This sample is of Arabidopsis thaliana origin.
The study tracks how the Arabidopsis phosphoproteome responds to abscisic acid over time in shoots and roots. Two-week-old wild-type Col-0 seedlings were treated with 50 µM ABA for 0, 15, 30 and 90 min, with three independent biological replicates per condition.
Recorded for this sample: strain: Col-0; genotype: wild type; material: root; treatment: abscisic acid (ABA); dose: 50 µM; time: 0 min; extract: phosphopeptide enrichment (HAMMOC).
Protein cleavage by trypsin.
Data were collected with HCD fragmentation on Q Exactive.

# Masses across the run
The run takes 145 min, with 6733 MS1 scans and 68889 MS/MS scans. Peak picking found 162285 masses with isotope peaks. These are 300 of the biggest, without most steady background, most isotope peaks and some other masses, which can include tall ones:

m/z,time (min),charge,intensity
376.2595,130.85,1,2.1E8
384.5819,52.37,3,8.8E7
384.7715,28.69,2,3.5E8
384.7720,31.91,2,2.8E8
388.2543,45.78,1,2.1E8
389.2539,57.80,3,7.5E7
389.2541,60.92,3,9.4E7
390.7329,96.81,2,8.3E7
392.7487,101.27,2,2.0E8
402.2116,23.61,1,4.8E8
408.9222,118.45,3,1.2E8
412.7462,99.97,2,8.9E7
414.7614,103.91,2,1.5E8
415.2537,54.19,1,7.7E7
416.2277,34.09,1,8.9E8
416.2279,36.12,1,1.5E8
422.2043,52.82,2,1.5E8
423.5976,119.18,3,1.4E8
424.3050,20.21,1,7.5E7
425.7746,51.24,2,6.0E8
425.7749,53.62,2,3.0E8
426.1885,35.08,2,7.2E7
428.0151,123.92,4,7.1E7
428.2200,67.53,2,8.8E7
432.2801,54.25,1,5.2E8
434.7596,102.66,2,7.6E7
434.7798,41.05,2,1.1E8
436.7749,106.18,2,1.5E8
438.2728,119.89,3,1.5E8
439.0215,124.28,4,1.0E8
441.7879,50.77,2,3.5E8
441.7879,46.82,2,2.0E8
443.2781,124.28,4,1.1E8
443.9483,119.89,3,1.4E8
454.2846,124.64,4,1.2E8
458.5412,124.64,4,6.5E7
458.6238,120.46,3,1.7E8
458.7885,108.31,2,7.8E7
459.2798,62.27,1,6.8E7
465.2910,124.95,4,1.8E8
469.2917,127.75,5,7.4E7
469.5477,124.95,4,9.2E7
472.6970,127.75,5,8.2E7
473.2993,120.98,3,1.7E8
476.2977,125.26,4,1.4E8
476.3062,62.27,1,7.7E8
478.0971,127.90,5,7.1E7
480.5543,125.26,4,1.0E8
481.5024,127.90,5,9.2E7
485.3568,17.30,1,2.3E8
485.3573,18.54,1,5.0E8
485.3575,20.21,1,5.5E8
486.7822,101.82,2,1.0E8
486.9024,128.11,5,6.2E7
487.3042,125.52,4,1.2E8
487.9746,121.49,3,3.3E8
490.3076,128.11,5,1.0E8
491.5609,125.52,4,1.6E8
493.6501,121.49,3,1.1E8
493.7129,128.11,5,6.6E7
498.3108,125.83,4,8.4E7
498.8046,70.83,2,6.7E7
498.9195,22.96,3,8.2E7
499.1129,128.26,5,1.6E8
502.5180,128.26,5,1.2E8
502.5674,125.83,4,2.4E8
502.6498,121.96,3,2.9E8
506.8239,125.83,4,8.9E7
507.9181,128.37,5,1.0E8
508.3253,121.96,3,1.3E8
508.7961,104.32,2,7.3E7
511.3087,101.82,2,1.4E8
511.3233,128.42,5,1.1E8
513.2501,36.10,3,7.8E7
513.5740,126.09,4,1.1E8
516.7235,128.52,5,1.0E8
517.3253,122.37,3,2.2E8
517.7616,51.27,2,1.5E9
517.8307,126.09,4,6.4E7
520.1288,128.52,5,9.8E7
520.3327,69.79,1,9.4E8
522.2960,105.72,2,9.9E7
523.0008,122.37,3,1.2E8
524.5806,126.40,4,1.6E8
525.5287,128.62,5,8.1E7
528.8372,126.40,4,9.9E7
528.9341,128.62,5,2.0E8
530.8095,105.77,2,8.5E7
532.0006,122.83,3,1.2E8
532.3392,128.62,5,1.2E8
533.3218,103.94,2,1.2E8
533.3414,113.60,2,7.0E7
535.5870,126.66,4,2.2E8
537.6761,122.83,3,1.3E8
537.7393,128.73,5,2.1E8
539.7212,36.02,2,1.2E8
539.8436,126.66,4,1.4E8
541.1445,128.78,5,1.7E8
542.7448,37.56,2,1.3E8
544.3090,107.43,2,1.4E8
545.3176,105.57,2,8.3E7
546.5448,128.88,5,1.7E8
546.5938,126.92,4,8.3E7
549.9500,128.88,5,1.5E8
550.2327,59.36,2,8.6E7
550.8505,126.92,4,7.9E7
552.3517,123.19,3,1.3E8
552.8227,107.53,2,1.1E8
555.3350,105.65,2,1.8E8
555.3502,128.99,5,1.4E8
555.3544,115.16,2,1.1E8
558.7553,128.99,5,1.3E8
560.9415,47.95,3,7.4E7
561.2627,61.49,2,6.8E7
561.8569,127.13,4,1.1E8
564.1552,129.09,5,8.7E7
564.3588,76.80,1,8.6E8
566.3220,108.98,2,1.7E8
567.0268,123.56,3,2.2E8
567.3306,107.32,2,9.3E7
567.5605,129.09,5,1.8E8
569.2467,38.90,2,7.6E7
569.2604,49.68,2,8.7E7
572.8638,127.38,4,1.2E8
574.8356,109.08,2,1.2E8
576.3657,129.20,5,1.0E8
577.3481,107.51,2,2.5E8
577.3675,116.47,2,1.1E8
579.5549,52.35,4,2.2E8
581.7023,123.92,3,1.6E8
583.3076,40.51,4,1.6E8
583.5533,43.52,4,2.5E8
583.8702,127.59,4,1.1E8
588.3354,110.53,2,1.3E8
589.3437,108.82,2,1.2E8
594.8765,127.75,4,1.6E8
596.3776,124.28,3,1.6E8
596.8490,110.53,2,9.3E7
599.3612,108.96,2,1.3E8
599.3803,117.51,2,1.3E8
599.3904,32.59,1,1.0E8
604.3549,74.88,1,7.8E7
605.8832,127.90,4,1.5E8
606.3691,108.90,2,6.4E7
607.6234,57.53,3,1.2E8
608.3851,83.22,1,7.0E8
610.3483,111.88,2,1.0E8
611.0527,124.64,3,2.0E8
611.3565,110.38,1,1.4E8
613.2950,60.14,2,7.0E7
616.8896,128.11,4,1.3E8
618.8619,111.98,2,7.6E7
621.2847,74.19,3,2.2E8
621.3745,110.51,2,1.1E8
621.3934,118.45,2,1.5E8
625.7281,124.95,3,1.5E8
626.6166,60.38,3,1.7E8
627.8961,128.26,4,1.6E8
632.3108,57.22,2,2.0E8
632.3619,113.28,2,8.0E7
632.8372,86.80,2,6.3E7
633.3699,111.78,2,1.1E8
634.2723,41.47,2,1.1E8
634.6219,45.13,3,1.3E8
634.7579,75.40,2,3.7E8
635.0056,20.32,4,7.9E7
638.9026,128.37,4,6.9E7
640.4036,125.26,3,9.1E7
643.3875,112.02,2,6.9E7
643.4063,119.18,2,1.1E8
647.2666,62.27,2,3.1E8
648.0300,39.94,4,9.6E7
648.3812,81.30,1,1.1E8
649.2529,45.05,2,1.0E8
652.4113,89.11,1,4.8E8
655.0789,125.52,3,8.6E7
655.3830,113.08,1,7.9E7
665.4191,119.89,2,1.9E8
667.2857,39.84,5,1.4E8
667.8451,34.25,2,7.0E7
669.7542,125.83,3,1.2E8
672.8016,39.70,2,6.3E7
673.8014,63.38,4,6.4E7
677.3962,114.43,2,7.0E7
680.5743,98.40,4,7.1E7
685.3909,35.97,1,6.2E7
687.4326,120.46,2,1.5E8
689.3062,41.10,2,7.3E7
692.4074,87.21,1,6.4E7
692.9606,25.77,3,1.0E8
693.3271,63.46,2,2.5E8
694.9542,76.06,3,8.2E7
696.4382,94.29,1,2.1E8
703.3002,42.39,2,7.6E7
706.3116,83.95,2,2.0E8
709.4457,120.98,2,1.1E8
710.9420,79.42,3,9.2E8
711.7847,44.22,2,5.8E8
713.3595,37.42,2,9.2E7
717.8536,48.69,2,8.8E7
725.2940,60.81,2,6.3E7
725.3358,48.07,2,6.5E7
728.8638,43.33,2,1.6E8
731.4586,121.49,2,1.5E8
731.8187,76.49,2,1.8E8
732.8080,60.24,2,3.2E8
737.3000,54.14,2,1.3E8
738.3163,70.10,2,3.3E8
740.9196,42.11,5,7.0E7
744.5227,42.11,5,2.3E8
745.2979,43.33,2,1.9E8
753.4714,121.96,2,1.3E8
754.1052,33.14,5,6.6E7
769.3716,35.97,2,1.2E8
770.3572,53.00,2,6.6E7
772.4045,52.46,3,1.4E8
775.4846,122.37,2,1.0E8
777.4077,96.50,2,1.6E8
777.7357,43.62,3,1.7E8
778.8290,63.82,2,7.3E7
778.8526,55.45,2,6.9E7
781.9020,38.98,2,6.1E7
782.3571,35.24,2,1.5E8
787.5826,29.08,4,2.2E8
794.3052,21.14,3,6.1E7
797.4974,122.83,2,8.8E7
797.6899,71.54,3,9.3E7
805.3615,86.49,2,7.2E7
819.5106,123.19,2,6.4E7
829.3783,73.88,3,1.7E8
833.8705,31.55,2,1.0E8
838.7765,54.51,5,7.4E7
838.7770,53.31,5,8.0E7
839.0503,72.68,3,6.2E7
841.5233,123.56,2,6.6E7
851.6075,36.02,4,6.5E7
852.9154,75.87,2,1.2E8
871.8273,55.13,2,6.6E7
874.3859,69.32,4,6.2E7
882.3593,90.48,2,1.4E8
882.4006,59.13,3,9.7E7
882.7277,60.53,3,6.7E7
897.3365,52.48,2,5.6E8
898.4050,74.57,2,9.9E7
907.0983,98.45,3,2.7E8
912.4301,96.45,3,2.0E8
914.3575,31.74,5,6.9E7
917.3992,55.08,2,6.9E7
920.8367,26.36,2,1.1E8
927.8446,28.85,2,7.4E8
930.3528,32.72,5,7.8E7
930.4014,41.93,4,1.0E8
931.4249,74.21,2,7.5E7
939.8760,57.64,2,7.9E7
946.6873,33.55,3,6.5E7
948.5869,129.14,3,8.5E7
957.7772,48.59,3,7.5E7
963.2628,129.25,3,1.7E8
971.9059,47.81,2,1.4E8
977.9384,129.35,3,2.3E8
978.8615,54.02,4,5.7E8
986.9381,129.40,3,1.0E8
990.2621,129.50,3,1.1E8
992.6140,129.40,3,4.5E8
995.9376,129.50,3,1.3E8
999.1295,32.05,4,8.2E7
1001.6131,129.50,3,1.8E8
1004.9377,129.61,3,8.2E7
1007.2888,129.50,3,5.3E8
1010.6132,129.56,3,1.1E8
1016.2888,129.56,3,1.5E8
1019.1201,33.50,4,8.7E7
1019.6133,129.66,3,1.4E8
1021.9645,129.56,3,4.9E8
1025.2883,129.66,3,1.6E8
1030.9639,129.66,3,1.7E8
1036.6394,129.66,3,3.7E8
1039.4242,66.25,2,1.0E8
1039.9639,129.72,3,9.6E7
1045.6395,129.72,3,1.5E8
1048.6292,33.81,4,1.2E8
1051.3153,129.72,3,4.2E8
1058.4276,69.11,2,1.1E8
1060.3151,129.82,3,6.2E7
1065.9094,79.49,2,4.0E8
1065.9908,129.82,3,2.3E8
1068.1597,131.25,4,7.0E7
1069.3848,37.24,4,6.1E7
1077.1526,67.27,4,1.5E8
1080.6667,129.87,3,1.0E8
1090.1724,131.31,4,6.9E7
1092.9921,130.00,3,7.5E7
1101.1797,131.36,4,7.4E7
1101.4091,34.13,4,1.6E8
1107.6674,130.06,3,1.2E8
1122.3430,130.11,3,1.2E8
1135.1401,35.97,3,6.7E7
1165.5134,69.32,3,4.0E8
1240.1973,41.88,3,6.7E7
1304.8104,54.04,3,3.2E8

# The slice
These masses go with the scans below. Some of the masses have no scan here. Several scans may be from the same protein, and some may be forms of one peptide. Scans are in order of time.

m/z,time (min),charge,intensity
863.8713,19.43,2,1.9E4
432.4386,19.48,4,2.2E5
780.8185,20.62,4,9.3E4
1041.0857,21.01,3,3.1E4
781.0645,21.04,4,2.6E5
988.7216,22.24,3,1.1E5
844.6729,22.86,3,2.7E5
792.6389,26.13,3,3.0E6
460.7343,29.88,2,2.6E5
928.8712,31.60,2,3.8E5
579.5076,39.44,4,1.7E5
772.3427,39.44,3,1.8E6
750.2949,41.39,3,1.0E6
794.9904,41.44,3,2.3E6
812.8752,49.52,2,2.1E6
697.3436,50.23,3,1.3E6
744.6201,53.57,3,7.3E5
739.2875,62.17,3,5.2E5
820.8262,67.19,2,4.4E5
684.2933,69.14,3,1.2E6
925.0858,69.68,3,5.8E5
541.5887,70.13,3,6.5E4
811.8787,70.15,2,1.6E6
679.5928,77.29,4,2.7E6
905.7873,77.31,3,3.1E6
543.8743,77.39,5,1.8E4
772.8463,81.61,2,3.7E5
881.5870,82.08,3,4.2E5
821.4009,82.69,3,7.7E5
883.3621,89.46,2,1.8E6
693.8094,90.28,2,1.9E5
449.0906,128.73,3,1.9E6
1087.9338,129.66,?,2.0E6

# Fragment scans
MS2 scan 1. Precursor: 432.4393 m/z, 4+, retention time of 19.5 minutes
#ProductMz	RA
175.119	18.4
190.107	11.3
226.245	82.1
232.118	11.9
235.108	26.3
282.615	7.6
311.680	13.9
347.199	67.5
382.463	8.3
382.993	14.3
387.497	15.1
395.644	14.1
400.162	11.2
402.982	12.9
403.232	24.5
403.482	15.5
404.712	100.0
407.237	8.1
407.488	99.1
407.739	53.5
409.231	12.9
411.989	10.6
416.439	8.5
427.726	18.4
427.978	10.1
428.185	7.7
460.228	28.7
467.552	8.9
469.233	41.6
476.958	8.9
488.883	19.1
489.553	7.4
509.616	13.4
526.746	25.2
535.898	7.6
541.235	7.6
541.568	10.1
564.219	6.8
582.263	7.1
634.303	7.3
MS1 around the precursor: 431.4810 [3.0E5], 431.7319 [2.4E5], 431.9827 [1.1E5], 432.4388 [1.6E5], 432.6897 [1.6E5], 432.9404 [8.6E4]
Peaks accounted for: y1 at 175.119, y3 at 409.231, y5++ at 311.680, y6++ at 347.199, y7++ at 404.712, y8++ at 469.233, y9++ at 526.746, y12+++ at 488.883, b3 at 400.162, b6++ at 395.644, y8-H2O++ at 460.228, y10-NH3++ at 582.263, a2 at 235.108, prec-CH4SO++++ at 416.439, prec-NH3++++ at 428.185
Candidates, best first:
1) DFHM(+15.99)QDEDAGRPHR | 0.99
From: Neuronal acetylcholine receptor subunit alpha-5 (Q8LFX2)

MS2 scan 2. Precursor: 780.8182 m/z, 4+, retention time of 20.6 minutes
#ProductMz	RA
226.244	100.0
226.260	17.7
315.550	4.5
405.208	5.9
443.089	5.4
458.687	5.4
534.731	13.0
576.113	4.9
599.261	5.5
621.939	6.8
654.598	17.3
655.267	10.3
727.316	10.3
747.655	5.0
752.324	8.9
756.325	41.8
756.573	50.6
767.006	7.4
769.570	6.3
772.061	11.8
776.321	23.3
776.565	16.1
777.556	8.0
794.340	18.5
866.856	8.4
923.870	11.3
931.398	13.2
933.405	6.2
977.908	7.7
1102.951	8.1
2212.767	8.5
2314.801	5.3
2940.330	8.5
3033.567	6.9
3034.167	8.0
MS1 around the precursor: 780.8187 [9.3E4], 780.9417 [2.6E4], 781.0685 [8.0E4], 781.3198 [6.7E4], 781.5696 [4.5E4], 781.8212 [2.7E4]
Peaks accounted for: y4 at 405.208, y8++ at 458.687, y21+++ at 776.321, b7 at 794.340, b8 at 931.398, b9++ at 534.731, b14++ at 727.316, b17++ at 923.870, b20++ at 1102.951, y19-H3PO4++ at 977.908, prec-H3PO4++++ at 756.325, prec-NH3++++ at 776.565, prec-H3PO4++++ isotope at 756.573
Candidates, best first:
1) RNYSGTDHHGAAADYDDQTETKS(+79.97)DNGSK | 0.60
2) RNYSGTDHHGAAADYDDQTET(+79.97)KSDNGSK | 0.25
3) anything else | 0.15
From: BEACH domain-containing protein C2 (BCHC2, F4IG73)

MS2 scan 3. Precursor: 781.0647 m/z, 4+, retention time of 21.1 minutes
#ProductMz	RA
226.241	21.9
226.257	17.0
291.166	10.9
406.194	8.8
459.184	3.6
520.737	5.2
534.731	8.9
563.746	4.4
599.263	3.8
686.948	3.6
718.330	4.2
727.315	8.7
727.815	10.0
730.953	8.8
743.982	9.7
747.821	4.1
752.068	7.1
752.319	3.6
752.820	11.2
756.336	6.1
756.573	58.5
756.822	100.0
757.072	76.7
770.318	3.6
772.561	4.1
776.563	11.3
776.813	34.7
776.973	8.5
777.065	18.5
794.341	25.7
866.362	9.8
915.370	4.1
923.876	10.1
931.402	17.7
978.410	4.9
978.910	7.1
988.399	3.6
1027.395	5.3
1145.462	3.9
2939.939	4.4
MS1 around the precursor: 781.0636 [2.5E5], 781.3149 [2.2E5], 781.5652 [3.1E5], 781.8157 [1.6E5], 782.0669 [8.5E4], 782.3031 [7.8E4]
Peaks accounted for: y3 at 291.166, y4 at 406.194, y19++ at 1027.395, y20+++ at 730.953, b7 at 794.341, b8 at 931.402, b9++ at 534.731, b14++ at 727.315, b16++ at 866.362, b17++ at 923.876, y7-H2O at 718.330, y19-H3PO4++ at 978.410, b17-NH3++ at 915.370, b18-H2O++ at 978.910, prec-H3PO4++++ at 756.573, prec-H2O++++ at 776.563, prec-NH3++++ at 776.813, b14++ isotope at 727.815, prec-H3PO4++++ isotope at 756.822, prec-H3PO4++++ 2nd isotope at 757.072, prec-NH3++++ isotope at 777.065
Candidates, best first:
1) RNYSGTDHHGAAADYDDQT(+79.97)ETKSDN(+0.98)GSK | 0.90
From: BEACH domain-containing protein C2 (BCHC2, F4IG73)

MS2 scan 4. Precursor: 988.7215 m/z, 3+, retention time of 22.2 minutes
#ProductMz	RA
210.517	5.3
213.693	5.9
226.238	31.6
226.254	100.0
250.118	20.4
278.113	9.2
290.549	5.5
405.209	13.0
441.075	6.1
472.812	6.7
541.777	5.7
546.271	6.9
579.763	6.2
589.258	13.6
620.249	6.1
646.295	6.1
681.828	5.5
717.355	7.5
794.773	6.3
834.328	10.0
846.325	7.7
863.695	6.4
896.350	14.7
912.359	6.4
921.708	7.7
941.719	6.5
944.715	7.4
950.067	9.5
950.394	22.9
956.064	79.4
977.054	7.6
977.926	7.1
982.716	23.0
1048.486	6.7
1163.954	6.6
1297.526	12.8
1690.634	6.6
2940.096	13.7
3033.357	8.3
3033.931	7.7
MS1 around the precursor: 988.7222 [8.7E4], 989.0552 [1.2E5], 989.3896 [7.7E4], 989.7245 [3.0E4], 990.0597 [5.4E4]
Peaks accounted for: y4 at 405.209, y14++ at 834.328, y21++ at 1163.954, y25+++ at 896.350, b2 at 278.113, b8 at 912.359, b13 at 1297.526, b16 at 1690.634, y6-H3PO4 at 589.258, y7-H3PO4 at 717.355, y10-H3PO4 at 1048.486, y12-H3PO4++ at 646.295, a2 at 250.118, prec-H3PO4+++ at 956.064, prec-H2O+++ at 982.716
Candidates, best first:
1) NYSGTDHHGAAADYDDQTETKS(+79.97)DNGSK | 0.85
2) anything else | 0.15
From: BEACH domain-containing protein C2 (BCHC2, F4IG73)

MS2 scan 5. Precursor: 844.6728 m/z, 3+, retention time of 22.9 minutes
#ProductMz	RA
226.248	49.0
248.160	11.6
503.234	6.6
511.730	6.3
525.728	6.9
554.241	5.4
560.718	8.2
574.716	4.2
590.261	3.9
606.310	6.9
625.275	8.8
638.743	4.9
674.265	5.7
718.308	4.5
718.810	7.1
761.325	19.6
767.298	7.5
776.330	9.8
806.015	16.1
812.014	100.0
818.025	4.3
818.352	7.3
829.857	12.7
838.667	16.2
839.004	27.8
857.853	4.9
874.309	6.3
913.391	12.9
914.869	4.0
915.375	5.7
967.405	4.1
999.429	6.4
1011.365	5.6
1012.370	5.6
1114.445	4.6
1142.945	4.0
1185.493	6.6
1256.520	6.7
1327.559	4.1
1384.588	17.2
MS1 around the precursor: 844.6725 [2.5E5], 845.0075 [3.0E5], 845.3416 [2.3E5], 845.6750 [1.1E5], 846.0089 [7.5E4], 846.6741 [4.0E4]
Peaks accounted for: y2 at 248.160, y5 at 606.310, y8 at 999.429, y9 at 1114.445, y10 at 1185.493, y11 at 1256.520, y12 at 1327.559, y13 at 1384.588, y14++ at 761.325, y15++ at 829.857, b7 at 874.309, b8 at 1011.365, b9++ at 574.716, b11++ at 638.743, b12++ at 674.265, b14++ at 767.298, y7-H2O at 818.352, b4-H3PO4 at 503.234, b7-H3PO4 at 776.330, b8-H3PO4 at 913.391, b9-H3PO4++ at 525.728, b10-H3PO4++ at 554.241, b12-H3PO4++ at 625.275, b14-H3PO4++ at 718.308, b17-H3PO4++ at 914.869, prec-H3PO4+++ at 812.014, prec-H2O+++ at 838.667, prec-NH3+++ at 839.004, b14-H3PO4++ isotope at 718.810, b17-H3PO4++ isotope at 915.375, b8 isotope at 1012.370
Candidates, best first:
1) RNYS(+79.97)GTDHHGAAADYDDQTETK | 0.90
2) RNYSGT(+79.97)DHHGAAADYDDQTETK | 0.05
From: BEACH domain-containing protein C2 (BCHC2, F4IG73)

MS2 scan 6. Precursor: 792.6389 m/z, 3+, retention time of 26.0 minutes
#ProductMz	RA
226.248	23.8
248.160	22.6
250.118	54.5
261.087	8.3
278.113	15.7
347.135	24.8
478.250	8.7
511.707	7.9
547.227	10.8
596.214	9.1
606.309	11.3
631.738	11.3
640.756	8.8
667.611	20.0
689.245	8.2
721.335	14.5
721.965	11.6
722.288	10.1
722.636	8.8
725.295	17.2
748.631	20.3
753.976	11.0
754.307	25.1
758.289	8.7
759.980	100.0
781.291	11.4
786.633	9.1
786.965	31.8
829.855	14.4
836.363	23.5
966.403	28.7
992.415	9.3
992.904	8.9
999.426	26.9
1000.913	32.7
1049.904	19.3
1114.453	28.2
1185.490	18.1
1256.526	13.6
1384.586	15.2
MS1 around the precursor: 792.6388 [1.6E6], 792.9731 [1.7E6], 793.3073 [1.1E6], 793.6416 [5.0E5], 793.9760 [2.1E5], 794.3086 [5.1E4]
Relative to scan 5, this peptide measures about 156.10 Da lighter. Shared peaks include scan 5's y2, y5, y8, y9, y10, y11, y13 and y15++. Moved by the same mass, divided by the ion's charge: scan 5's b12++ to 596.214 (b11++ here), b14++ to 689.245 (b13++ here).
Peaks accounted for: y2 at 248.160, y4 at 478.250, y5 at 606.309, y6 at 721.335, y7 at 836.363, y8 at 999.426, y9 at 1114.453, y10 at 1185.490, y11 at 1256.526, y13 at 1384.586, y15++ at 829.855, y18++ at 966.403, y19++ at 1049.904, b2 at 278.113, b11++ at 596.214, b12++ at 631.738, b13++ at 689.245, y19-H3PO4++ at 1000.913, b2-NH3 at 261.087, b3-H3PO4 at 347.135, b10-H3PO4++ at 511.707, b11-H3PO4++ at 547.227, a2 at 250.118, prec-H3PO4+++ at 759.980, prec-H2O+++ at 786.633, prec-NH3+++ at 786.965
Candidates, best first:
1) NYS(+79.97)GTDHHGAAADYDDQTETK | 0.98
From: BEACH domain-containing protein C2 (BCHC2, F4IG73)

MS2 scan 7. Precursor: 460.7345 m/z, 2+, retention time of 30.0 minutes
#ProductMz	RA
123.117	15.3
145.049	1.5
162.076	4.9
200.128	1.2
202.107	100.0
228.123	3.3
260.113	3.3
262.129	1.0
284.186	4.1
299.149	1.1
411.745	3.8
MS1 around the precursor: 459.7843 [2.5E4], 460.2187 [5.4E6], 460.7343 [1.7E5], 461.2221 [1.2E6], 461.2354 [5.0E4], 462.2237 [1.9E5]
Peaks accounted for: prec-H3PO4++ at 411.745
Candidates, best first:
1) S(+79.97)ISHGLVK | 0.35
2) SIS(+79.97)HGLVK | 0.25
3) anything else | 0.40
From: hypothetical protein (AT9943_LOCUS15123, A0A7G2F1N4), if the peptide is right

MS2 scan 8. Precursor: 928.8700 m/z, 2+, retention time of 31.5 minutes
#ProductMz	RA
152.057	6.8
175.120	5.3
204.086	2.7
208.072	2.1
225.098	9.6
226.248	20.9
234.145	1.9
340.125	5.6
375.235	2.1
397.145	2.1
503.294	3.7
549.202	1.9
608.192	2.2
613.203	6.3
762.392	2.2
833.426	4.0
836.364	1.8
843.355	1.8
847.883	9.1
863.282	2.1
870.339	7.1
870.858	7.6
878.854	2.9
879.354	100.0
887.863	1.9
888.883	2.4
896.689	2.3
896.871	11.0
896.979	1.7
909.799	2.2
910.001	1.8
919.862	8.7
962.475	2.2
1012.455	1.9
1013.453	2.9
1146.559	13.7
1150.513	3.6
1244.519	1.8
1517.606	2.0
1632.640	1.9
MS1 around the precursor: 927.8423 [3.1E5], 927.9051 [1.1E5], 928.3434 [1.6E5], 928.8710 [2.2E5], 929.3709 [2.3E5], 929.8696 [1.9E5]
Peaks accounted for: y1 at 175.120, y3 at 375.235, y4 at 503.294, y6 at 762.392, y7 at 833.426, y8 at 962.475, y10 at 1146.559, y13 at 1517.606, y14 at 1632.640, b2 at 225.098, b3 at 340.125, b4 at 397.145, y15-H3PO4++ at 836.364, b6-H3PO4 at 613.203, prec-CH4SO++ at 896.871, prec-H2O++ at 919.862
Candidates, best first:
1) SHDGM(+15.99)S(+79.97)PSEAC(+57.02)VQTVR | 0.99
From: Protein HUA2-LIKE 2 (HULK2, F4IN78)

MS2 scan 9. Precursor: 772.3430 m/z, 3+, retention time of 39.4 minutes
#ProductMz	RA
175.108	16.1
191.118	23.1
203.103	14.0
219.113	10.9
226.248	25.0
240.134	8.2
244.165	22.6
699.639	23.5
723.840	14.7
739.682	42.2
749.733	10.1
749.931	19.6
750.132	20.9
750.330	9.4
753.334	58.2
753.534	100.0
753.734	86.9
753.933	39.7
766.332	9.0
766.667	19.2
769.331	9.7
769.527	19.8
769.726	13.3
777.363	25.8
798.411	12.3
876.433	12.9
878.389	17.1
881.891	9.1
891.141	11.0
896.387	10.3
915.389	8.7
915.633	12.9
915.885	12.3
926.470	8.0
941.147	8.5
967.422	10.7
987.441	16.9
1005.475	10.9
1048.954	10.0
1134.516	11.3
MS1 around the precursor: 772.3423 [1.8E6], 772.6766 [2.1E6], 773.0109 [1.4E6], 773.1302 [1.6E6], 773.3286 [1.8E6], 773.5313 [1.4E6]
Peaks accounted for: y2 at 244.165, y7 at 896.387, y15++ at 881.891, y17++ at 967.422, y18++ at 1048.954, y18+++ at 699.639, b2 at 219.113, y7-H3PO4 at 798.411, y8-H3PO4 at 926.470, b18-H3PO4++ at 987.441, a2 at 191.118, prec-H3PO4+++ at 739.682, prec-H2O+++ at 766.332, prec-NH3+++ at 766.667
Candidates, best first:
1) AFYGNHEANSSLQAEERS(+79.97)PK | 0.90
From: Protein HUA2-LIKE 2 (HULK2, F4IN78)

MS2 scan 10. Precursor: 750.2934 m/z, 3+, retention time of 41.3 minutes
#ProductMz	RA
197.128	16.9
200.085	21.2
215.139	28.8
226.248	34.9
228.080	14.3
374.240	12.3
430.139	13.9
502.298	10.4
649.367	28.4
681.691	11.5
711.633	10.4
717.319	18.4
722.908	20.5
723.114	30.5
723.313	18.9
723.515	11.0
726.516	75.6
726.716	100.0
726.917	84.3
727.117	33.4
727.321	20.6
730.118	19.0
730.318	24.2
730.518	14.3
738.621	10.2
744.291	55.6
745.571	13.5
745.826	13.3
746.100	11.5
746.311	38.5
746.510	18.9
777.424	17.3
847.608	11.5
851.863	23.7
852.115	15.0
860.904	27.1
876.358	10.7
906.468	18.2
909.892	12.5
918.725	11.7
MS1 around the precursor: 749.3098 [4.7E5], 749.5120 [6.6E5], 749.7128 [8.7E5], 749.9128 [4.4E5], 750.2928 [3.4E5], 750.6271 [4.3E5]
Peaks accounted for: y3 at 374.240, y4 at 502.298, y5 at 649.367, y6 at 777.424, y7 at 906.468, prec-H2O+++ at 744.291
Candidates, best first:
1) QSSM(+15.99)EEHDS(+79.97)SEEQFQNLK | 0.30
2) QSSM(+15.99)EEHDSS(+79.97)EEQFQNLK | 0.25
3) QSS(+79.97)M(+15.99)EEHDSSEEQFQNLK | 0.15
4) QS(+79.97)SM(+15.99)EEHDSSEEQFQNLK | 0.15
From: Uncharacterized protein (C24_LOCUS11646, A0A5S9X972)

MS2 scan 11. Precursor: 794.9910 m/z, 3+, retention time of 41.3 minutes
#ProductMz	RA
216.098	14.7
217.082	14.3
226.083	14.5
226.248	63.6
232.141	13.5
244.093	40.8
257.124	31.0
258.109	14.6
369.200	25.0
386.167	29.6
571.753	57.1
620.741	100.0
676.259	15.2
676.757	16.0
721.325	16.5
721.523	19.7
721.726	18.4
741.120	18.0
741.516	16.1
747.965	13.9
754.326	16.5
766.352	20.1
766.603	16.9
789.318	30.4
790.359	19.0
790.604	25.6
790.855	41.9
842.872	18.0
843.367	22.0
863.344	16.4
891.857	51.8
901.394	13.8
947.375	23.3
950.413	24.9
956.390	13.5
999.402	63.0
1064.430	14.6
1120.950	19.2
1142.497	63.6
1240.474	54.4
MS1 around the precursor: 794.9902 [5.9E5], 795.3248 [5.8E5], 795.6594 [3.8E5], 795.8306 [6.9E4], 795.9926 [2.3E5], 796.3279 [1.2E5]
Peaks accounted for: y2 at 232.141, y3 at 369.200, y11 at 1240.474, y11++ at 620.741, y15++ at 863.344, y16++ at 891.857, y18++ at 999.402, y20++ at 1120.950, b3 at 257.124, b4 at 386.167, y7-H3PO4 at 754.326, y8-H3PO4 at 901.394, y11-H3PO4 at 1142.497, y11-H3PO4++ at 571.753, y12-H2O++ at 676.259, y16-H3PO4++ at 842.872, y17-NH3++ at 947.375, y18-H3PO4++ at 950.413, prec-NH3+++ at 789.318, SQ internal at 216.098, ES internal at 217.082, NE-H2O internal at 226.083, NE internal at 244.093, QE internal at 258.109, y12-H2O++ isotope at 676.757, y16-H3PO4++ isotope at 843.367
Candidates, best first:
1) AANESQGDLQEPGSFSNS(+79.97)DHGR | 0.50
2) AANESQGDLQEPGSFS(+79.97)NSDHGR | 0.35
From: BEACH domain-containing protein C2 (BCHC2, F4IG73)

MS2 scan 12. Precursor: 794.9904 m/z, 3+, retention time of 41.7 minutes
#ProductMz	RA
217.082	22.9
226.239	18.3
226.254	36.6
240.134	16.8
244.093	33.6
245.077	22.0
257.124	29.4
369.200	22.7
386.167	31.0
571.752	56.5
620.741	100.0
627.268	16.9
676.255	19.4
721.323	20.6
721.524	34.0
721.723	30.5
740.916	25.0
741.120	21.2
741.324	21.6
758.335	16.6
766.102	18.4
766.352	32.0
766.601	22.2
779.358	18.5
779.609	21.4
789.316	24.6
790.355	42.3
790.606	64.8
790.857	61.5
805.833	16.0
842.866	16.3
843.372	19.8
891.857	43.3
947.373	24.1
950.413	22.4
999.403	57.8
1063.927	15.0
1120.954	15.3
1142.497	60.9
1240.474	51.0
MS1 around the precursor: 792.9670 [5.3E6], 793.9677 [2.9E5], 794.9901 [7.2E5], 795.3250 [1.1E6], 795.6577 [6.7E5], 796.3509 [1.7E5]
Peaks accounted for: y3 at 369.200, y11 at 1240.474, y11++ at 620.741, y14++ at 805.833, y16++ at 891.857, y18++ at 999.403, y19++ at 1063.927, y20++ at 1120.954, b3 at 257.124, b4 at 386.167, y11-H3PO4 at 1142.497, y11-H3PO4++ at 571.752, y12-H2O++ at 676.255, y16-H3PO4++ at 842.866, y17-NH3++ at 947.373, y18-H3PO4++ at 950.413, prec-NH3+++ at 789.316, ES internal at 217.082, NE internal at 244.093, y16-H3PO4++ isotope at 843.372
Candidates, best first:
1) AANESQGDLQEPGSFS(+79.97)NSDHGR | 0.40
2) AANESQGDLQEPGSFSNS(+79.97)DHGR | 0.35
3) AANESQGDLQEPGS(+79.97)FSNSDHGR | 0.15
From: BEACH domain-containing protein C2 (BCHC2, F4IG73)

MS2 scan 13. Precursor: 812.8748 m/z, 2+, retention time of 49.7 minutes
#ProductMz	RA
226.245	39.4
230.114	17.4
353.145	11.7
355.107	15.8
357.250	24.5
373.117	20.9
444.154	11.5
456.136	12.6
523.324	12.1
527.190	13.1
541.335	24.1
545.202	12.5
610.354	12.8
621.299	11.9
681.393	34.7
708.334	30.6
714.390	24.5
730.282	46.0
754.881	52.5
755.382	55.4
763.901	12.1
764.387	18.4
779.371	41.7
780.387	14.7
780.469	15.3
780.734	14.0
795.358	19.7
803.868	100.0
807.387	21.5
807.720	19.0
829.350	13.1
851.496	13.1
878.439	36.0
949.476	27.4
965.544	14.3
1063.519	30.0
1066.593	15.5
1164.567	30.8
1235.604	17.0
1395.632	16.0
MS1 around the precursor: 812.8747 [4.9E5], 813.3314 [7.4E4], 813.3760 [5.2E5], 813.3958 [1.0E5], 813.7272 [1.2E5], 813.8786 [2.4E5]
Peaks accounted for: y3 at 357.250, y5 at 621.299, y6 at 708.334, y7 at 779.371, y8 at 878.439, y9 at 949.476, y10 at 1063.519, y11 at 1164.567, y12 at 1235.604, y13 at 1395.632, b2 at 230.114, y5-H3PO4 at 523.324, y6-H3PO4 at 610.354, y7-H3PO4 at 681.393, y8-H3PO4 at 780.469, y9-H3PO4 at 851.496, y10-H3PO4 at 965.544, y11-H3PO4 at 1066.593, b3-NH3 at 373.117, b4-NH3 at 444.154, b5-NH3 at 545.202, b7-NH3 at 730.282, b8-NH3 at 829.350, prec-H2O++ at 803.868
Candidates, best first:
1) QTC(+57.02)ATNAVASPS(+79.97)PLK | 0.80
2) QTC(+57.02)ATNAVAS(+79.97)PSPLK | 0.20
From: BEACH domain-containing protein C2 (BCHC2, F4IG73)

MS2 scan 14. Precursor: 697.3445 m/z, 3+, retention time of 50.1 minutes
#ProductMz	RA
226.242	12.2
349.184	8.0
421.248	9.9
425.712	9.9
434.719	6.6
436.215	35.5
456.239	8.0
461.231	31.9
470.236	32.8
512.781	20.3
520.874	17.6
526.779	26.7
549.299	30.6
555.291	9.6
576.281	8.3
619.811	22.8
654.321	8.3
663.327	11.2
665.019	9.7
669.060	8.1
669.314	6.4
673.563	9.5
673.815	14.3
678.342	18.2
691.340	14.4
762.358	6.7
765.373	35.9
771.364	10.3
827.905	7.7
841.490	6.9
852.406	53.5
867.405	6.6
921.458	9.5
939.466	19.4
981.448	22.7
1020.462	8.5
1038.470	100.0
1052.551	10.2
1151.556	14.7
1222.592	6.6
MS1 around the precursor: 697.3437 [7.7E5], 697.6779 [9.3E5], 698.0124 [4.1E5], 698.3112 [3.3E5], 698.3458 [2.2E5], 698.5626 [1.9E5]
Peaks accounted for: y3 at 349.184, y4 at 436.215, y5 at 549.299, y6 at 678.342, y7 at 765.373, y8 at 852.406, y9 at 981.448, y10 at 1038.470, y11 at 1151.556, y11++ at 576.281, y12 at 1222.592, b7++ at 434.719, b8 at 939.466, b8++ at 470.236, b9 at 1052.551, b9++ at 526.779, b10++ at 555.291, b11++ at 619.811, b12++ at 663.327, b14++ at 771.364, b15++ at 827.905, y10-H2O at 1020.462, b7-H2O++ at 425.712, b8-H3PO4 at 841.490, b8-H2O at 921.458, b8-H3PO4++ at 421.248, b8-H2O++ at 461.231, b12-H2O++ at 654.321, b14-H2O++ at 762.358, prec-H2O+++ at 691.340
Candidates, best first:
1) KRTS(+79.97)TLTAIGESSEISSSR | 0.50
2) KRTST(+79.97)LTAIGESSEISSSR | 0.25
3) KRT(+79.97)STLTAIGESSEISSSR | 0.20
From: BEACH domain-containing protein C2 (BCHC2, F4IG73)

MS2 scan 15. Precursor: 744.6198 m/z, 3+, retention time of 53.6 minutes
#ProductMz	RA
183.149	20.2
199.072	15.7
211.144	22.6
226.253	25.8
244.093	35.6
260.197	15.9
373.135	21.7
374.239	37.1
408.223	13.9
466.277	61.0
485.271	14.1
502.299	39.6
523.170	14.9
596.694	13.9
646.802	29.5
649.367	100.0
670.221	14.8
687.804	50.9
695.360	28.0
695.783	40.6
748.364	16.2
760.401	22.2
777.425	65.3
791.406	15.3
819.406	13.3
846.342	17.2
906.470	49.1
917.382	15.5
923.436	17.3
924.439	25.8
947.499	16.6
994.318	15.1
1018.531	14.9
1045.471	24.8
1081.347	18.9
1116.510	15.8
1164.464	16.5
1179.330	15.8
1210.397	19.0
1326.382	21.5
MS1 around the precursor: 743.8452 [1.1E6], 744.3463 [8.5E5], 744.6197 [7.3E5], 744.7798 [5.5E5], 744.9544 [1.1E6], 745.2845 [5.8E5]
Peaks accounted for: y2 at 260.197, y3 at 374.239, y4 at 502.299, y5 at 649.367, y6 at 777.425, y7 at 906.470, b2 at 199.072, b11 at 1326.382, y4-NH3 at 485.271, y6-NH3 at 760.401, b10-H2O at 1179.330
Candidates, best first:
1) (-17.03)-QSSM(+15.99)EEHDS(+79.97)SEEQFQNLK | 0.45
2) (-17.03)-QSS(+79.97)M(+15.99)EEHDSSEEQFQNLK | 0.25
3) (-17.03)-QSSM(+15.99)EEHDSS(+79.97)EEQFQNLK | 0.15
From: Uncharacterized protein (C24_LOCUS11646, A0A5S9X972)

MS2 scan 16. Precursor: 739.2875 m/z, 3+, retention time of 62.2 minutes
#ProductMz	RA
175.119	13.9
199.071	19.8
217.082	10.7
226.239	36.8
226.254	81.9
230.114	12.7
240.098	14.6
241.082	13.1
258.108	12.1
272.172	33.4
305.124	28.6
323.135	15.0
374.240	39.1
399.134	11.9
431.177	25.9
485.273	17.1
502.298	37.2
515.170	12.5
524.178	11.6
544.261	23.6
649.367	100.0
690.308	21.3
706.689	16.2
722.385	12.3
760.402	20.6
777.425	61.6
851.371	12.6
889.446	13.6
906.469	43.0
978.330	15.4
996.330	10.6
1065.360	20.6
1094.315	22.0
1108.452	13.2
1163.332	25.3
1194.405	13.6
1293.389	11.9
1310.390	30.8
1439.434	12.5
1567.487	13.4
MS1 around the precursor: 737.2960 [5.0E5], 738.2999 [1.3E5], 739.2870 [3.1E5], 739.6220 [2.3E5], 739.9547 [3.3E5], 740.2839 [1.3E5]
Peaks accounted for: y3 at 374.240, y4 at 502.298, y5 at 649.367, y6 at 777.425, y7 at 906.469, b2 at 199.071, b9 at 1094.315, b11 at 1310.390, b12 at 1439.434, b13 at 1567.487, y4-NH3 at 485.273, y6-NH3 at 760.402, y7-NH3 at 889.446, y14-H3PO4++ at 851.371, b4-H2O at 399.134, b9-H3PO4 at 996.330, b10-H2O at 1163.332, a3 at 258.108, SE internal at 217.082
Candidates, best first:
1) (-17.03)-QSSMEEHDS(+79.97)SEEQFQNLK | 0.60
2) (-17.03)-QSS(+79.97)MEEHDSSEEQFQNLK | 0.20
3) (-17.03)-QSSMEEHDSS(+79.97)EEQFQNLK | 0.10
From: Uncharacterized protein (C24_LOCUS11646, A0A5S9X972)

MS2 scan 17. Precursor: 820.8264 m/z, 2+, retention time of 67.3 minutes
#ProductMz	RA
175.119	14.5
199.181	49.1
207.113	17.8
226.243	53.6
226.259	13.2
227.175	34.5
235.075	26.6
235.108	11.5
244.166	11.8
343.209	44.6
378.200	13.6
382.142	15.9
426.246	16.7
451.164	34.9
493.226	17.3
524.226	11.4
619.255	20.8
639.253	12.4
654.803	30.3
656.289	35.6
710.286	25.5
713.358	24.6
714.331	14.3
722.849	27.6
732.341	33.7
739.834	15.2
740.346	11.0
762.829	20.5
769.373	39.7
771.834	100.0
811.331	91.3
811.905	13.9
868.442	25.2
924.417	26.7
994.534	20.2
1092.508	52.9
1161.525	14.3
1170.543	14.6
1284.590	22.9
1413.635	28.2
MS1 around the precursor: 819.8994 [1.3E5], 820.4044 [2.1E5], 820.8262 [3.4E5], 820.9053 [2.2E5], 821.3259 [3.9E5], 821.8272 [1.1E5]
Peaks accounted for: y1 at 175.119, y3 at 343.209, y4 at 524.226, y5 at 639.253, y6 at 710.286, y7 at 811.331, y8 at 924.417, y10 at 1092.508, b2 at 235.075, b3 at 382.142, y4-H3PO4 at 426.246, y7-H3PO4 at 713.358, y10-H3PO4 at 994.534, y11-H3PO4 at 1161.525, y12-H3PO4++ at 654.803, b4-H3PO4 at 451.164, b6-H3PO4 at 619.255, b7-H3PO4 at 732.341, prec-H3PO4++ at 771.834, SF-CO internal at 207.113, SF internal at 235.108
Candidates, best first:
1) M(+15.99)SFS(+79.97)PAITADT(+79.97)PAR | 0.99
From: Protein HUA2-LIKE 2 (HULK2, F4IN78)

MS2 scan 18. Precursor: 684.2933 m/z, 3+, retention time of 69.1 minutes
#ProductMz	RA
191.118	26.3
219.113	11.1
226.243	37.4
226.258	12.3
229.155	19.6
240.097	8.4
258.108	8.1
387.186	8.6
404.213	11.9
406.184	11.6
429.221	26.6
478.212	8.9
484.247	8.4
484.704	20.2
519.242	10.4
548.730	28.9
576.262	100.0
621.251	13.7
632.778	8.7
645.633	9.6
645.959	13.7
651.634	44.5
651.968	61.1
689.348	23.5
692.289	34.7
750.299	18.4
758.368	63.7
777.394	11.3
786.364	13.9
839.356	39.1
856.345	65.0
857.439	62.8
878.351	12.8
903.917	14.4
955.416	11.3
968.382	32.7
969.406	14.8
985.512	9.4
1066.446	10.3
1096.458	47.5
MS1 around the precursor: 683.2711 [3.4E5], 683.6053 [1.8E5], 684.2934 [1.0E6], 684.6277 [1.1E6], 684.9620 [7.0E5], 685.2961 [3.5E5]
Peaks accounted for: y3 at 404.213, y4 at 519.242, y5 at 576.262, y6 at 689.348, y7 at 856.345, y8 at 955.416, y8++ at 478.212, b2 at 219.113, b6 at 692.289, b7 at 839.356, b8++ at 484.704, b9 at 1096.458, b9++ at 548.730, y3-NH3 at 387.186, y7-H3PO4 at 758.368, y8-H3PO4 at 857.439, y8-H3PO4++ at 429.221, y9-NH3 at 1066.446, b11-H3PO4++ at 632.778, a2 at 191.118, prec-H3PO4+++ at 651.634, EQ-H2O internal at 240.097, EQ internal at 258.108, prec-H3PO4+++ isotope at 651.968
Candidates, best first:
1) AFKDDDFEQVS(+79.97)LGDQEK | 0.99
From: BEACH domain-containing protein C2 (BCHC2, F4IG73)

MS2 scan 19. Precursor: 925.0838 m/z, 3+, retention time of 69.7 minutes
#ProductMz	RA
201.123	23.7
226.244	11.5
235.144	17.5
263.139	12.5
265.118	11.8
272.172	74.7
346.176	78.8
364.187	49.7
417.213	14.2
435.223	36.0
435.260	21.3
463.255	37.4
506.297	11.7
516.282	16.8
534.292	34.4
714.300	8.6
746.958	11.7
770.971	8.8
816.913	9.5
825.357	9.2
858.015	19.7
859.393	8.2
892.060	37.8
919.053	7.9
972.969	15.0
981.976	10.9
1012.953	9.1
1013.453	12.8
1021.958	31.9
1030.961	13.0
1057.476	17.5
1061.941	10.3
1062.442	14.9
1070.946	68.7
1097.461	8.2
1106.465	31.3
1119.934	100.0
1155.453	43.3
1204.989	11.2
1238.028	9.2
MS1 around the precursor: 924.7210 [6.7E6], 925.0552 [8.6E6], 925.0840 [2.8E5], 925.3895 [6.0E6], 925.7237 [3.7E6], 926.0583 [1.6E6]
Peaks accounted for: none made
Candidates, best first:
1) TSVSEPSTGSGAPSSTSNTNLANT(+79.97)LANK | 0.20
2) TSVS(+79.97)EPSTGSGAPSSTSNTNLANTLANK | 0.10
3) T(+79.97)SVSEPSTGSGAPSSTSNTNLANTLANK | 0.10
4) TS(+79.97)VSEPSTGSGAPSSTSNTNLANTLANK | 0.05
5) anything else | 0.55
From: BEACH domain-containing protein C2 (BCHC2, F4IG73), if the peptide is right

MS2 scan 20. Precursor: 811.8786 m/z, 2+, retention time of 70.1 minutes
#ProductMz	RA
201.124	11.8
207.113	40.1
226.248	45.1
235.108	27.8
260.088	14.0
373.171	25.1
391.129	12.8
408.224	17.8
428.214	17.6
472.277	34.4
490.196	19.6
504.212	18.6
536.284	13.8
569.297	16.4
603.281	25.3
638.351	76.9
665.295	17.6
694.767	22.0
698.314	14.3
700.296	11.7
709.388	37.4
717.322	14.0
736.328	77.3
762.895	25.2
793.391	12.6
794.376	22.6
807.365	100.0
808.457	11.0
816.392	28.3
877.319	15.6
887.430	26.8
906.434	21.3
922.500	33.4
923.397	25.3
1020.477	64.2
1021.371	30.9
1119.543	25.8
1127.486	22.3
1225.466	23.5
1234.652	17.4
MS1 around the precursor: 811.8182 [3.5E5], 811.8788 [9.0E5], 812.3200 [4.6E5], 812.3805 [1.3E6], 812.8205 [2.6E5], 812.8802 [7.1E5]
Peaks accounted for: y4 at 472.277, y6 at 736.328, y7 at 807.365, y8 at 906.434, y9 at 1020.477, y10 at 1119.543, b2 at 201.124, b4 at 373.171, b5 at 504.212, b6 at 603.281, b7 at 717.322, b8 at 816.392, b9 at 887.430, y6-H3PO4 at 638.351, y7-H3PO4 at 709.388, y8-H3PO4 at 808.457, y9-H3PO4 at 922.500, b7-NH3 at 700.296, prec-H3PO4++ at 762.895, SGD internal at 260.088, SGDM internal at 391.129
Candidates, best first:
1) LSGDMVNVAPS(+79.97)PVEK | 0.99
From: Protein HUA2-LIKE 2 (HULK2, F4IN78)

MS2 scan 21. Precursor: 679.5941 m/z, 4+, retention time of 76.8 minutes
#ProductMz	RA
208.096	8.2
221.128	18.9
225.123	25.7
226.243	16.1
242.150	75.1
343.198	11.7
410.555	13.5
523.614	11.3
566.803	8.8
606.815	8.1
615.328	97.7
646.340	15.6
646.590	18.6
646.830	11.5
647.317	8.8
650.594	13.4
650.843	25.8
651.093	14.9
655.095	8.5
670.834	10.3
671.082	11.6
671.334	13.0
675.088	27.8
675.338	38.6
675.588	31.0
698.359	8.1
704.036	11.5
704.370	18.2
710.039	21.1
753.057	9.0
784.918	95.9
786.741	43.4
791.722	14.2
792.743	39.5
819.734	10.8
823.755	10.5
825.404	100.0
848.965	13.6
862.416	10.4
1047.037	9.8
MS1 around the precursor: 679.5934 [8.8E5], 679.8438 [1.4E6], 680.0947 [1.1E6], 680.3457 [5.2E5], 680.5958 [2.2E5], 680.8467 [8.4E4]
Peaks accounted for: y10++ at 566.803, y11++ at 615.328, y11+++ at 410.555, y14++ at 784.918, y14+++ at 523.614, y15++ at 848.965, y20+++ at 791.722, y21+++ at 825.404, b2 at 242.150, b3 at 343.198, y11-NH3++ at 606.815, y12-NH3++ at 671.334, b2-NH3 at 225.123, prec-H3PO4++++ at 655.095, prec-H2O++++ at 675.088, prec-NH3++++ at 675.338, prec-NH3++++ isotope at 675.588
Candidates, best first:
1) LQTFS(+79.97)SFQKPLEPPNNNAPPRPR | 0.50
2) LQTFSS(+79.97)FQKPLEPPNNNAPPRPR | 0.40
From: BEACH domain-containing protein C2 (BCHC2, F4IG73)

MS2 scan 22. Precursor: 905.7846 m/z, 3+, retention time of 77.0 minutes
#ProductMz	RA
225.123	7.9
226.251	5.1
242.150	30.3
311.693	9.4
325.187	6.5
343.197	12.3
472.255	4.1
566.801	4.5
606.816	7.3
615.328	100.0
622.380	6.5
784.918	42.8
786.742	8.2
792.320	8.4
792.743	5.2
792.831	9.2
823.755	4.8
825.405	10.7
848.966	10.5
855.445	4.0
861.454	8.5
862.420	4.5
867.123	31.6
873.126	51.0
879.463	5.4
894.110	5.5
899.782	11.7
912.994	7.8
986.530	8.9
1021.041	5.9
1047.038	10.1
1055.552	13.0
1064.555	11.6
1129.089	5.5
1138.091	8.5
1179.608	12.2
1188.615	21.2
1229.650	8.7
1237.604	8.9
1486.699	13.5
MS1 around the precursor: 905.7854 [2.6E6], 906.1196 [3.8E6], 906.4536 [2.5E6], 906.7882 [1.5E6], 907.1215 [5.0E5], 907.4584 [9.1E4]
Peaks accounted for: y5 at 622.380, y5++ at 311.693, y10++ at 566.801, y11 at 1229.650, y11++ at 615.328, y14++ at 784.918, y15++ at 848.966, y16++ at 912.994, y17++ at 986.530, y21++ at 1237.604, y21+++ at 825.405, b2 at 242.150, b3 at 343.197, b12 at 1486.699, y11-NH3++ at 606.816, y18-H3PO4++ at 1021.041, y19-H3PO4++ at 1064.555, y20-H3PO4++ at 1138.091, y21-H3PO4++ at 1188.615, b2-NH3 at 225.123, b3-H2O at 325.187, b4-H2O at 472.255, prec-H3PO4+++ at 873.126, prec-H2O+++ at 899.782
Candidates, best first:
1) LQTFSS(+79.97)FQKPLEPPNNNAPPRPR | 0.95
From: BEACH domain-containing protein C2 (BCHC2, F4IG73)

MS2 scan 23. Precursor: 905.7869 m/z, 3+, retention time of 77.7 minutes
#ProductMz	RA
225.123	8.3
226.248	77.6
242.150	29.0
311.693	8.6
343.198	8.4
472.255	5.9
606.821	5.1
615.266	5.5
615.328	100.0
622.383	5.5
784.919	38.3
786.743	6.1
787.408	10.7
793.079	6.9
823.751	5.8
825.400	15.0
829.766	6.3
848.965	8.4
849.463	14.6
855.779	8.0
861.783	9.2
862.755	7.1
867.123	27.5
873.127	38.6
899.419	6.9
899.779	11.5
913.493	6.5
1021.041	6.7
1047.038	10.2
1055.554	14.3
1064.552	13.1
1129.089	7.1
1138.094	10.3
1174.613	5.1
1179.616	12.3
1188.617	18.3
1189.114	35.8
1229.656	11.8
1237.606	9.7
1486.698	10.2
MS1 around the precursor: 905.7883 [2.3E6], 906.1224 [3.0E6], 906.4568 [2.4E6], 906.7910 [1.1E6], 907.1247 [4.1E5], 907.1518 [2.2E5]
The same precursor as scan 22. Shared peaks include that scan's y5, y5++, y11, y11++, y14++, y15++, y21++ and y21+++.
Peaks accounted for: y5 at 622.383, y5++ at 311.693, y11 at 1229.656, y11++ at 615.328, y14++ at 784.919, y15++ at 848.965, y21++ at 1237.606, y21+++ at 825.400, b2 at 242.150, b3 at 343.198, b12 at 1486.698, y11-NH3++ at 606.821, y18-H3PO4++ at 1021.041, y19-H3PO4++ at 1064.552, y20-H3PO4++ at 1138.094, y21-H3PO4++ at 1188.617, b2-NH3 at 225.123, b4-H2O at 472.255, prec-H3PO4+++ at 873.127, prec-H2O+++ at 899.779, y15++ isotope at 849.463, y21-H3PO4++ isotope at 1189.114
Candidates, best first:
1) LQTFSS(+79.97)FQKPLEPPNNNAPPRPR | 0.80
2) LQTFS(+79.97)SFQKPLEPPNNNAPPRPR | 0.05
From: BEACH domain-containing protein C2 (BCHC2, F4IG73)

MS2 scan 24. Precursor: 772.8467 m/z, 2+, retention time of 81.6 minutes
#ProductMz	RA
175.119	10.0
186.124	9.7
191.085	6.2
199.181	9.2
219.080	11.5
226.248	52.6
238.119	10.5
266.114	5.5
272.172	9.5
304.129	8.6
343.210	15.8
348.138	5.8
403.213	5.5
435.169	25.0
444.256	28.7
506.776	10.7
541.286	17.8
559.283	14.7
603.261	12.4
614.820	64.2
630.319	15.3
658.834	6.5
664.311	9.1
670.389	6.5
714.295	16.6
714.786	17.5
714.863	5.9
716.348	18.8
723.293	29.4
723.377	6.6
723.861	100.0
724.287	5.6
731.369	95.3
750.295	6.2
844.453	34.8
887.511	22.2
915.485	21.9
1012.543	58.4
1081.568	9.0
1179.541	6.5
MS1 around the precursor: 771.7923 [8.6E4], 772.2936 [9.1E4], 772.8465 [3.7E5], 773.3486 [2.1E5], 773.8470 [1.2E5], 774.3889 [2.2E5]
Peaks accounted for: y1 at 175.119, y3 at 343.210, y4 at 444.256, y5 at 559.283, y6 at 630.319, y7 at 731.369, y8 at 844.453, y9 at 915.485, y10 at 1012.543, y10++ at 506.776, y11 at 1179.541, b2 at 219.080, y11-H3PO4 at 1081.568, y11-H3PO4++ at 541.286, y12-H3PO4++ at 614.820, b3-H2O at 348.138, b4-H3PO4 at 435.169, b6-H3PO4 at 603.261, b7-H3PO4 at 716.348, a2 at 191.085, prec-H3PO4++ at 723.861
Candidates, best first:
1) MSFS(+79.97)PAITADTPAR | 0.99
From: Protein HUA2-LIKE 2 (HULK2, F4IN78)

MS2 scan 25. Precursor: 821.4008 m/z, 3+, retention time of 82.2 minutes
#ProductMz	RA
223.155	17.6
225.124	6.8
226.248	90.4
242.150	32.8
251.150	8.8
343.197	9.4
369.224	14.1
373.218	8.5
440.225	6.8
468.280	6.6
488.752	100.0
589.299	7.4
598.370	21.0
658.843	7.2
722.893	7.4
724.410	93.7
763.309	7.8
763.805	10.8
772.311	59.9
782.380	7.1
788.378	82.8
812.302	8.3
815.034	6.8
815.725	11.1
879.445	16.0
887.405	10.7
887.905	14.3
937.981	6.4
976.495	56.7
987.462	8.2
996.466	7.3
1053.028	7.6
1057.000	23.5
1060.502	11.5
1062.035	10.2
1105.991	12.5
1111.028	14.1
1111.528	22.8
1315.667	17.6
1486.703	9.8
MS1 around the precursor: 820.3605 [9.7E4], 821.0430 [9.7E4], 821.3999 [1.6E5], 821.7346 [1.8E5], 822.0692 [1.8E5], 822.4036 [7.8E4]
Peaks accounted for: y3 at 369.224, y8 at 879.445, y8++ at 440.225, y9 at 976.495, y9++ at 488.752, y12 at 1315.667, y18++ at 1060.502, y19++ at 1111.028, b2 at 242.150, b3 at 343.197, b12 at 1486.703, y17-H3PO4++ at 937.981, y19-H3PO4++ at 1062.035, b2-NH3 at 225.124, prec-NH3+++ at 815.725, KPLE internal at 468.280, y19++ isotope at 1111.528
Candidates, best first:
1) LQTFSS(+79.97)FQKPLEPPNNNAPPR | 0.50
2) LQTFS(+79.97)SFQKPLEPPNNNAPPR | 0.40
From: BEACH domain-containing protein C2 (BCHC2, F4IG73)

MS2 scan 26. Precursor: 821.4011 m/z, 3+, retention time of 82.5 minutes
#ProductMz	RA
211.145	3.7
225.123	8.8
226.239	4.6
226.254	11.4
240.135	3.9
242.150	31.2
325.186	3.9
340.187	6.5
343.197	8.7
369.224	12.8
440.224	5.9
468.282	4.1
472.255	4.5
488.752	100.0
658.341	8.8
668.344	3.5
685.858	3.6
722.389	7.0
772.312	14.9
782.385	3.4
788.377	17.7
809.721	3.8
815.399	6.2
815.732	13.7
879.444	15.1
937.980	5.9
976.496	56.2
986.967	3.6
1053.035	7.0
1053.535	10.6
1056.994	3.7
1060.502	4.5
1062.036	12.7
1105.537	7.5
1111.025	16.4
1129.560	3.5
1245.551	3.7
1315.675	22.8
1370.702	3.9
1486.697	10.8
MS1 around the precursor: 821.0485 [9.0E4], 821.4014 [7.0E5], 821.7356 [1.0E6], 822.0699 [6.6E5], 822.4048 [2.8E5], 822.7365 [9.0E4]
Against scan 22, the neutral mass is about 253.15 Da lighter. Shared peaks include that scan's b2, b3 and b12. Moved by the same mass, divided by the ion's charge: scan 22's y5 to 369.224 (y3 here), y10++ to 440.224 (y8++ here), y11 to 976.496 (y9 here), y11++ to 488.752 (y9++ here), y14++ to 658.341 (y12++ here).
Peaks accounted for: y3 at 369.224, y6 at 668.344, y7 at 782.385, y8 at 879.444, y8++ at 440.224, y9 at 976.496, y9++ at 488.752, y10 at 1105.537, y12 at 1315.675, y12++ at 658.341, y13++ at 722.389, y17++ at 986.967, y18++ at 1060.502, y19++ at 1111.025, b2 at 242.150, b3 at 343.197, b12 at 1486.697, y17-H3PO4++ at 937.980, y19-H3PO4++ at 1062.036, b2-NH3 at 225.123, b3-H2O at 325.186, b4-H2O at 472.255, prec-H2O+++ at 815.399, prec-NH3+++ at 815.732, PL internal at 211.145, PLE internal at 340.187, KPLE internal at 468.282
Candidates, best first:
1) LQTFSS(+79.97)FQKPLEPPNNNAPPR | 0.65
2) LQTFS(+79.97)SFQKPLEPPNNNAPPR | 0.35
From: BEACH domain-containing protein C2 (BCHC2, F4IG73)

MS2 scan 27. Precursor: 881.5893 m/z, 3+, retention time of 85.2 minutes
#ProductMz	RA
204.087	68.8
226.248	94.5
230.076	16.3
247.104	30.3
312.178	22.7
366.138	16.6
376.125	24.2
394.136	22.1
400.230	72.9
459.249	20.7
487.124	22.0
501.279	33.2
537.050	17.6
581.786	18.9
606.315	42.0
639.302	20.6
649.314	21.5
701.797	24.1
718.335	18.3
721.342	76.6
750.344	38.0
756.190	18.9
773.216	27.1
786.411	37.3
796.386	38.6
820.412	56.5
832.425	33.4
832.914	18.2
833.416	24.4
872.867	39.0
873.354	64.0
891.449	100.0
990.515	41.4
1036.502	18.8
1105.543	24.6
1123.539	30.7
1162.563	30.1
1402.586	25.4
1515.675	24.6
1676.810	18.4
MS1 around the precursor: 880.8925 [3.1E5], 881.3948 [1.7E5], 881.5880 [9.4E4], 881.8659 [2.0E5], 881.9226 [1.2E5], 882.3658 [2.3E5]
Peaks accounted for: none made
Candidates, best first: no confident match

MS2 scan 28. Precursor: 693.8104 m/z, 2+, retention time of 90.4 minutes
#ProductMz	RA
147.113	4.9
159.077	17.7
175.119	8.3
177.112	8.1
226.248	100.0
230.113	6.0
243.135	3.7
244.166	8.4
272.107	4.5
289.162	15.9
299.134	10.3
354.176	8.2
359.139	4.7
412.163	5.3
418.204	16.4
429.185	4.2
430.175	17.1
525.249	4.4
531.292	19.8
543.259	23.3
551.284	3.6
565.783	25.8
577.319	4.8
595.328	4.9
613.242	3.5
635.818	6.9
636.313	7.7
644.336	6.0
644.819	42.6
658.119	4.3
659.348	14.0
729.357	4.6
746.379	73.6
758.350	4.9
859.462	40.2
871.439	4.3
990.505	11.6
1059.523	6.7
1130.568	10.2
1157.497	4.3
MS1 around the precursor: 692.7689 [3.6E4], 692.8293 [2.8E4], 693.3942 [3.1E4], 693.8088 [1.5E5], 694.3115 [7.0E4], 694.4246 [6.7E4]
Peaks accounted for: y1 at 175.119, y2 at 289.162, y3 at 418.204, y4 at 531.292, y5 at 659.348, y6 at 746.379, y7 at 859.462, y8 at 990.505, y9 at 1157.497, b2 at 159.077, b3 at 230.113, y6-NH3 at 729.357, y9-H3PO4 at 1059.523, y10-H3PO4 at 1130.568, y10-H3PO4++ at 565.783, b4-H3PO4 at 299.134, b5-H3PO4 at 430.175, b6-H3PO4 at 543.259, b8-H3PO4 at 758.350, b9-H3PO4 at 871.439, prec-H3PO4++ at 644.819, LE internal at 243.135
Candidates, best first:
1) SAAS(+79.97)MLSQLENR | 0.99
From: Uncharacterized protein (C24_LOCUS11646, A0A5S9X972)

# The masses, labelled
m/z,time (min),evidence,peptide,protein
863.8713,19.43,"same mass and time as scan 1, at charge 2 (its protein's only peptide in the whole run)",DFHM(+15.99)QDEDAGRPHR,Neuronal acetylcholine receptor subunit alpha-5 (Q8LFX2) (rests on one peptide)
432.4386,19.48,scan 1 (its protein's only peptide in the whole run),DFHM(+15.99)QDEDAGRPHR,Neuronal acetylcholine receptor subunit alpha-5 (Q8LFX2) (rests on one peptide)
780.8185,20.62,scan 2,RNYSGTDHHGAAADYDDQTETKS(+79.97)DNGSK (site uncertain),BCHC2
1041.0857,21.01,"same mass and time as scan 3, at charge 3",RNYSGTDHHGAAADYDDQT(+79.97)ETKSDN(+0.98)GSK,BCHC2
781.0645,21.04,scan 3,RNYSGTDHHGAAADYDDQT(+79.97)ETKSDN(+0.98)GSK,BCHC2
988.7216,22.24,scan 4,NYSGTDHHGAAADYDDQTETKS(+79.97)DNGSK,BCHC2
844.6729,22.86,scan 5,RNYS(+79.97)GTDHHGAAADYDDQTETK (site uncertain),BCHC2
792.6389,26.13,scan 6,NYS(+79.97)GTDHHGAAADYDDQTETK,BCHC2
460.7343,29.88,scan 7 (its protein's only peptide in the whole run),S(+79.97)ISHGLVK (only a guess),"hypothetical protein (A0A7G2F1N4), if the peptide is right (rests on one peptide)"
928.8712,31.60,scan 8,SHDGM(+15.99)S(+79.97)PSEAC(+57.02)VQTVR,HULK2
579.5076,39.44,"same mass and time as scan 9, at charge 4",AFYGNHEANSSLQAEERS(+79.97)PK,HULK2
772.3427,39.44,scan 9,AFYGNHEANSSLQAEERS(+79.97)PK,HULK2
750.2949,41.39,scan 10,QSSM(+15.99)EEHDS(+79.97)SEEQFQNLK (site uncertain),Uncharacterized protein (A0A5S9X972)
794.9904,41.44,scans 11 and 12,AANESQGDLQEPGSFSNS(+79.97)DHGR (site uncertain),BCHC2
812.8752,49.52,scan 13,QTC(+57.02)ATNAVASPS(+79.97)PLK (site uncertain),BCHC2
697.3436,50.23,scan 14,KRTS(+79.97)TLTAIGESSEISSSR (site uncertain),BCHC2
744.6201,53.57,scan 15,(-17.03)-QSSM(+15.99)EEHDS(+79.97)SEEQFQNLK (site uncertain),Uncharacterized protein (A0A5S9X972)
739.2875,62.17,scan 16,(-17.03)-QSSMEEHDS(+79.97)SEEQFQNLK (site uncertain),Uncharacterized protein (A0A5S9X972)
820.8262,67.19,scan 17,M(+15.99)SFS(+79.97)PAITADT(+79.97)PAR,HULK2
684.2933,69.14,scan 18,AFKDDDFEQVS(+79.97)LGDQEK,BCHC2
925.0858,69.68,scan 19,TSVSEPSTGSGAPSSTSNTNLANT(+79.97)LANK (only a guess),"BCHC2, if the peptide is right"
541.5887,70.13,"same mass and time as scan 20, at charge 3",LSGDMVNVAPS(+79.97)PVEK,HULK2
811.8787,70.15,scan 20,LSGDMVNVAPS(+79.97)PVEK,HULK2
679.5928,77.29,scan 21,LQTFS(+79.97)SFQKPLEPPNNNAPPRPR (site uncertain),BCHC2
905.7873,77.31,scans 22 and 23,LQTFSS(+79.97)FQKPLEPPNNNAPPRPR,BCHC2
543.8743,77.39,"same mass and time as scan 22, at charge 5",LQTFSS(+79.97)FQKPLEPPNNNAPPRPR,BCHC2
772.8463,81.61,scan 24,MSFS(+79.97)PAITADTPAR,HULK2
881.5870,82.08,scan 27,unknown,-
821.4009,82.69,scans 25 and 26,LQTFSS(+79.97)FQKPLEPPNNNAPPR (site uncertain),BCHC2
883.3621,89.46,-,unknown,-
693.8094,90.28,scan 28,SAAS(+79.97)MLSQLENR,Uncharacterized protein (A0A5S9X972)
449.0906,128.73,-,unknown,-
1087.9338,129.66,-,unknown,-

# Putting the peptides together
- Scans 2, 3, 4, 5, 6, 11, 12, 13, 14, 18, 21, 22, 23, 25 and 26: 10 peptides of BEACH domain-containing protein C2 (BCHC2, F4IG73). These scans cover residues 38-76, 1447-1480, 1844-1866 and 2037-2064 of its 3001 residues. Scan 19 may belong here too.
- Scans 8, 9, 17, 20 and 24: 4 peptides of Protein HUA2-LIKE 2 (HULK2, F4IN78). These scans cover residues 421-440, 476-506 and 759-772 of its 1366 residues.
- Scans 10, 15, 16 and 28: 2 peptides of Uncharacterized protein (C24_LOCUS11646, A0A5S9X972). These scans cover residues 39-56 and 541-552 of its 634 residues.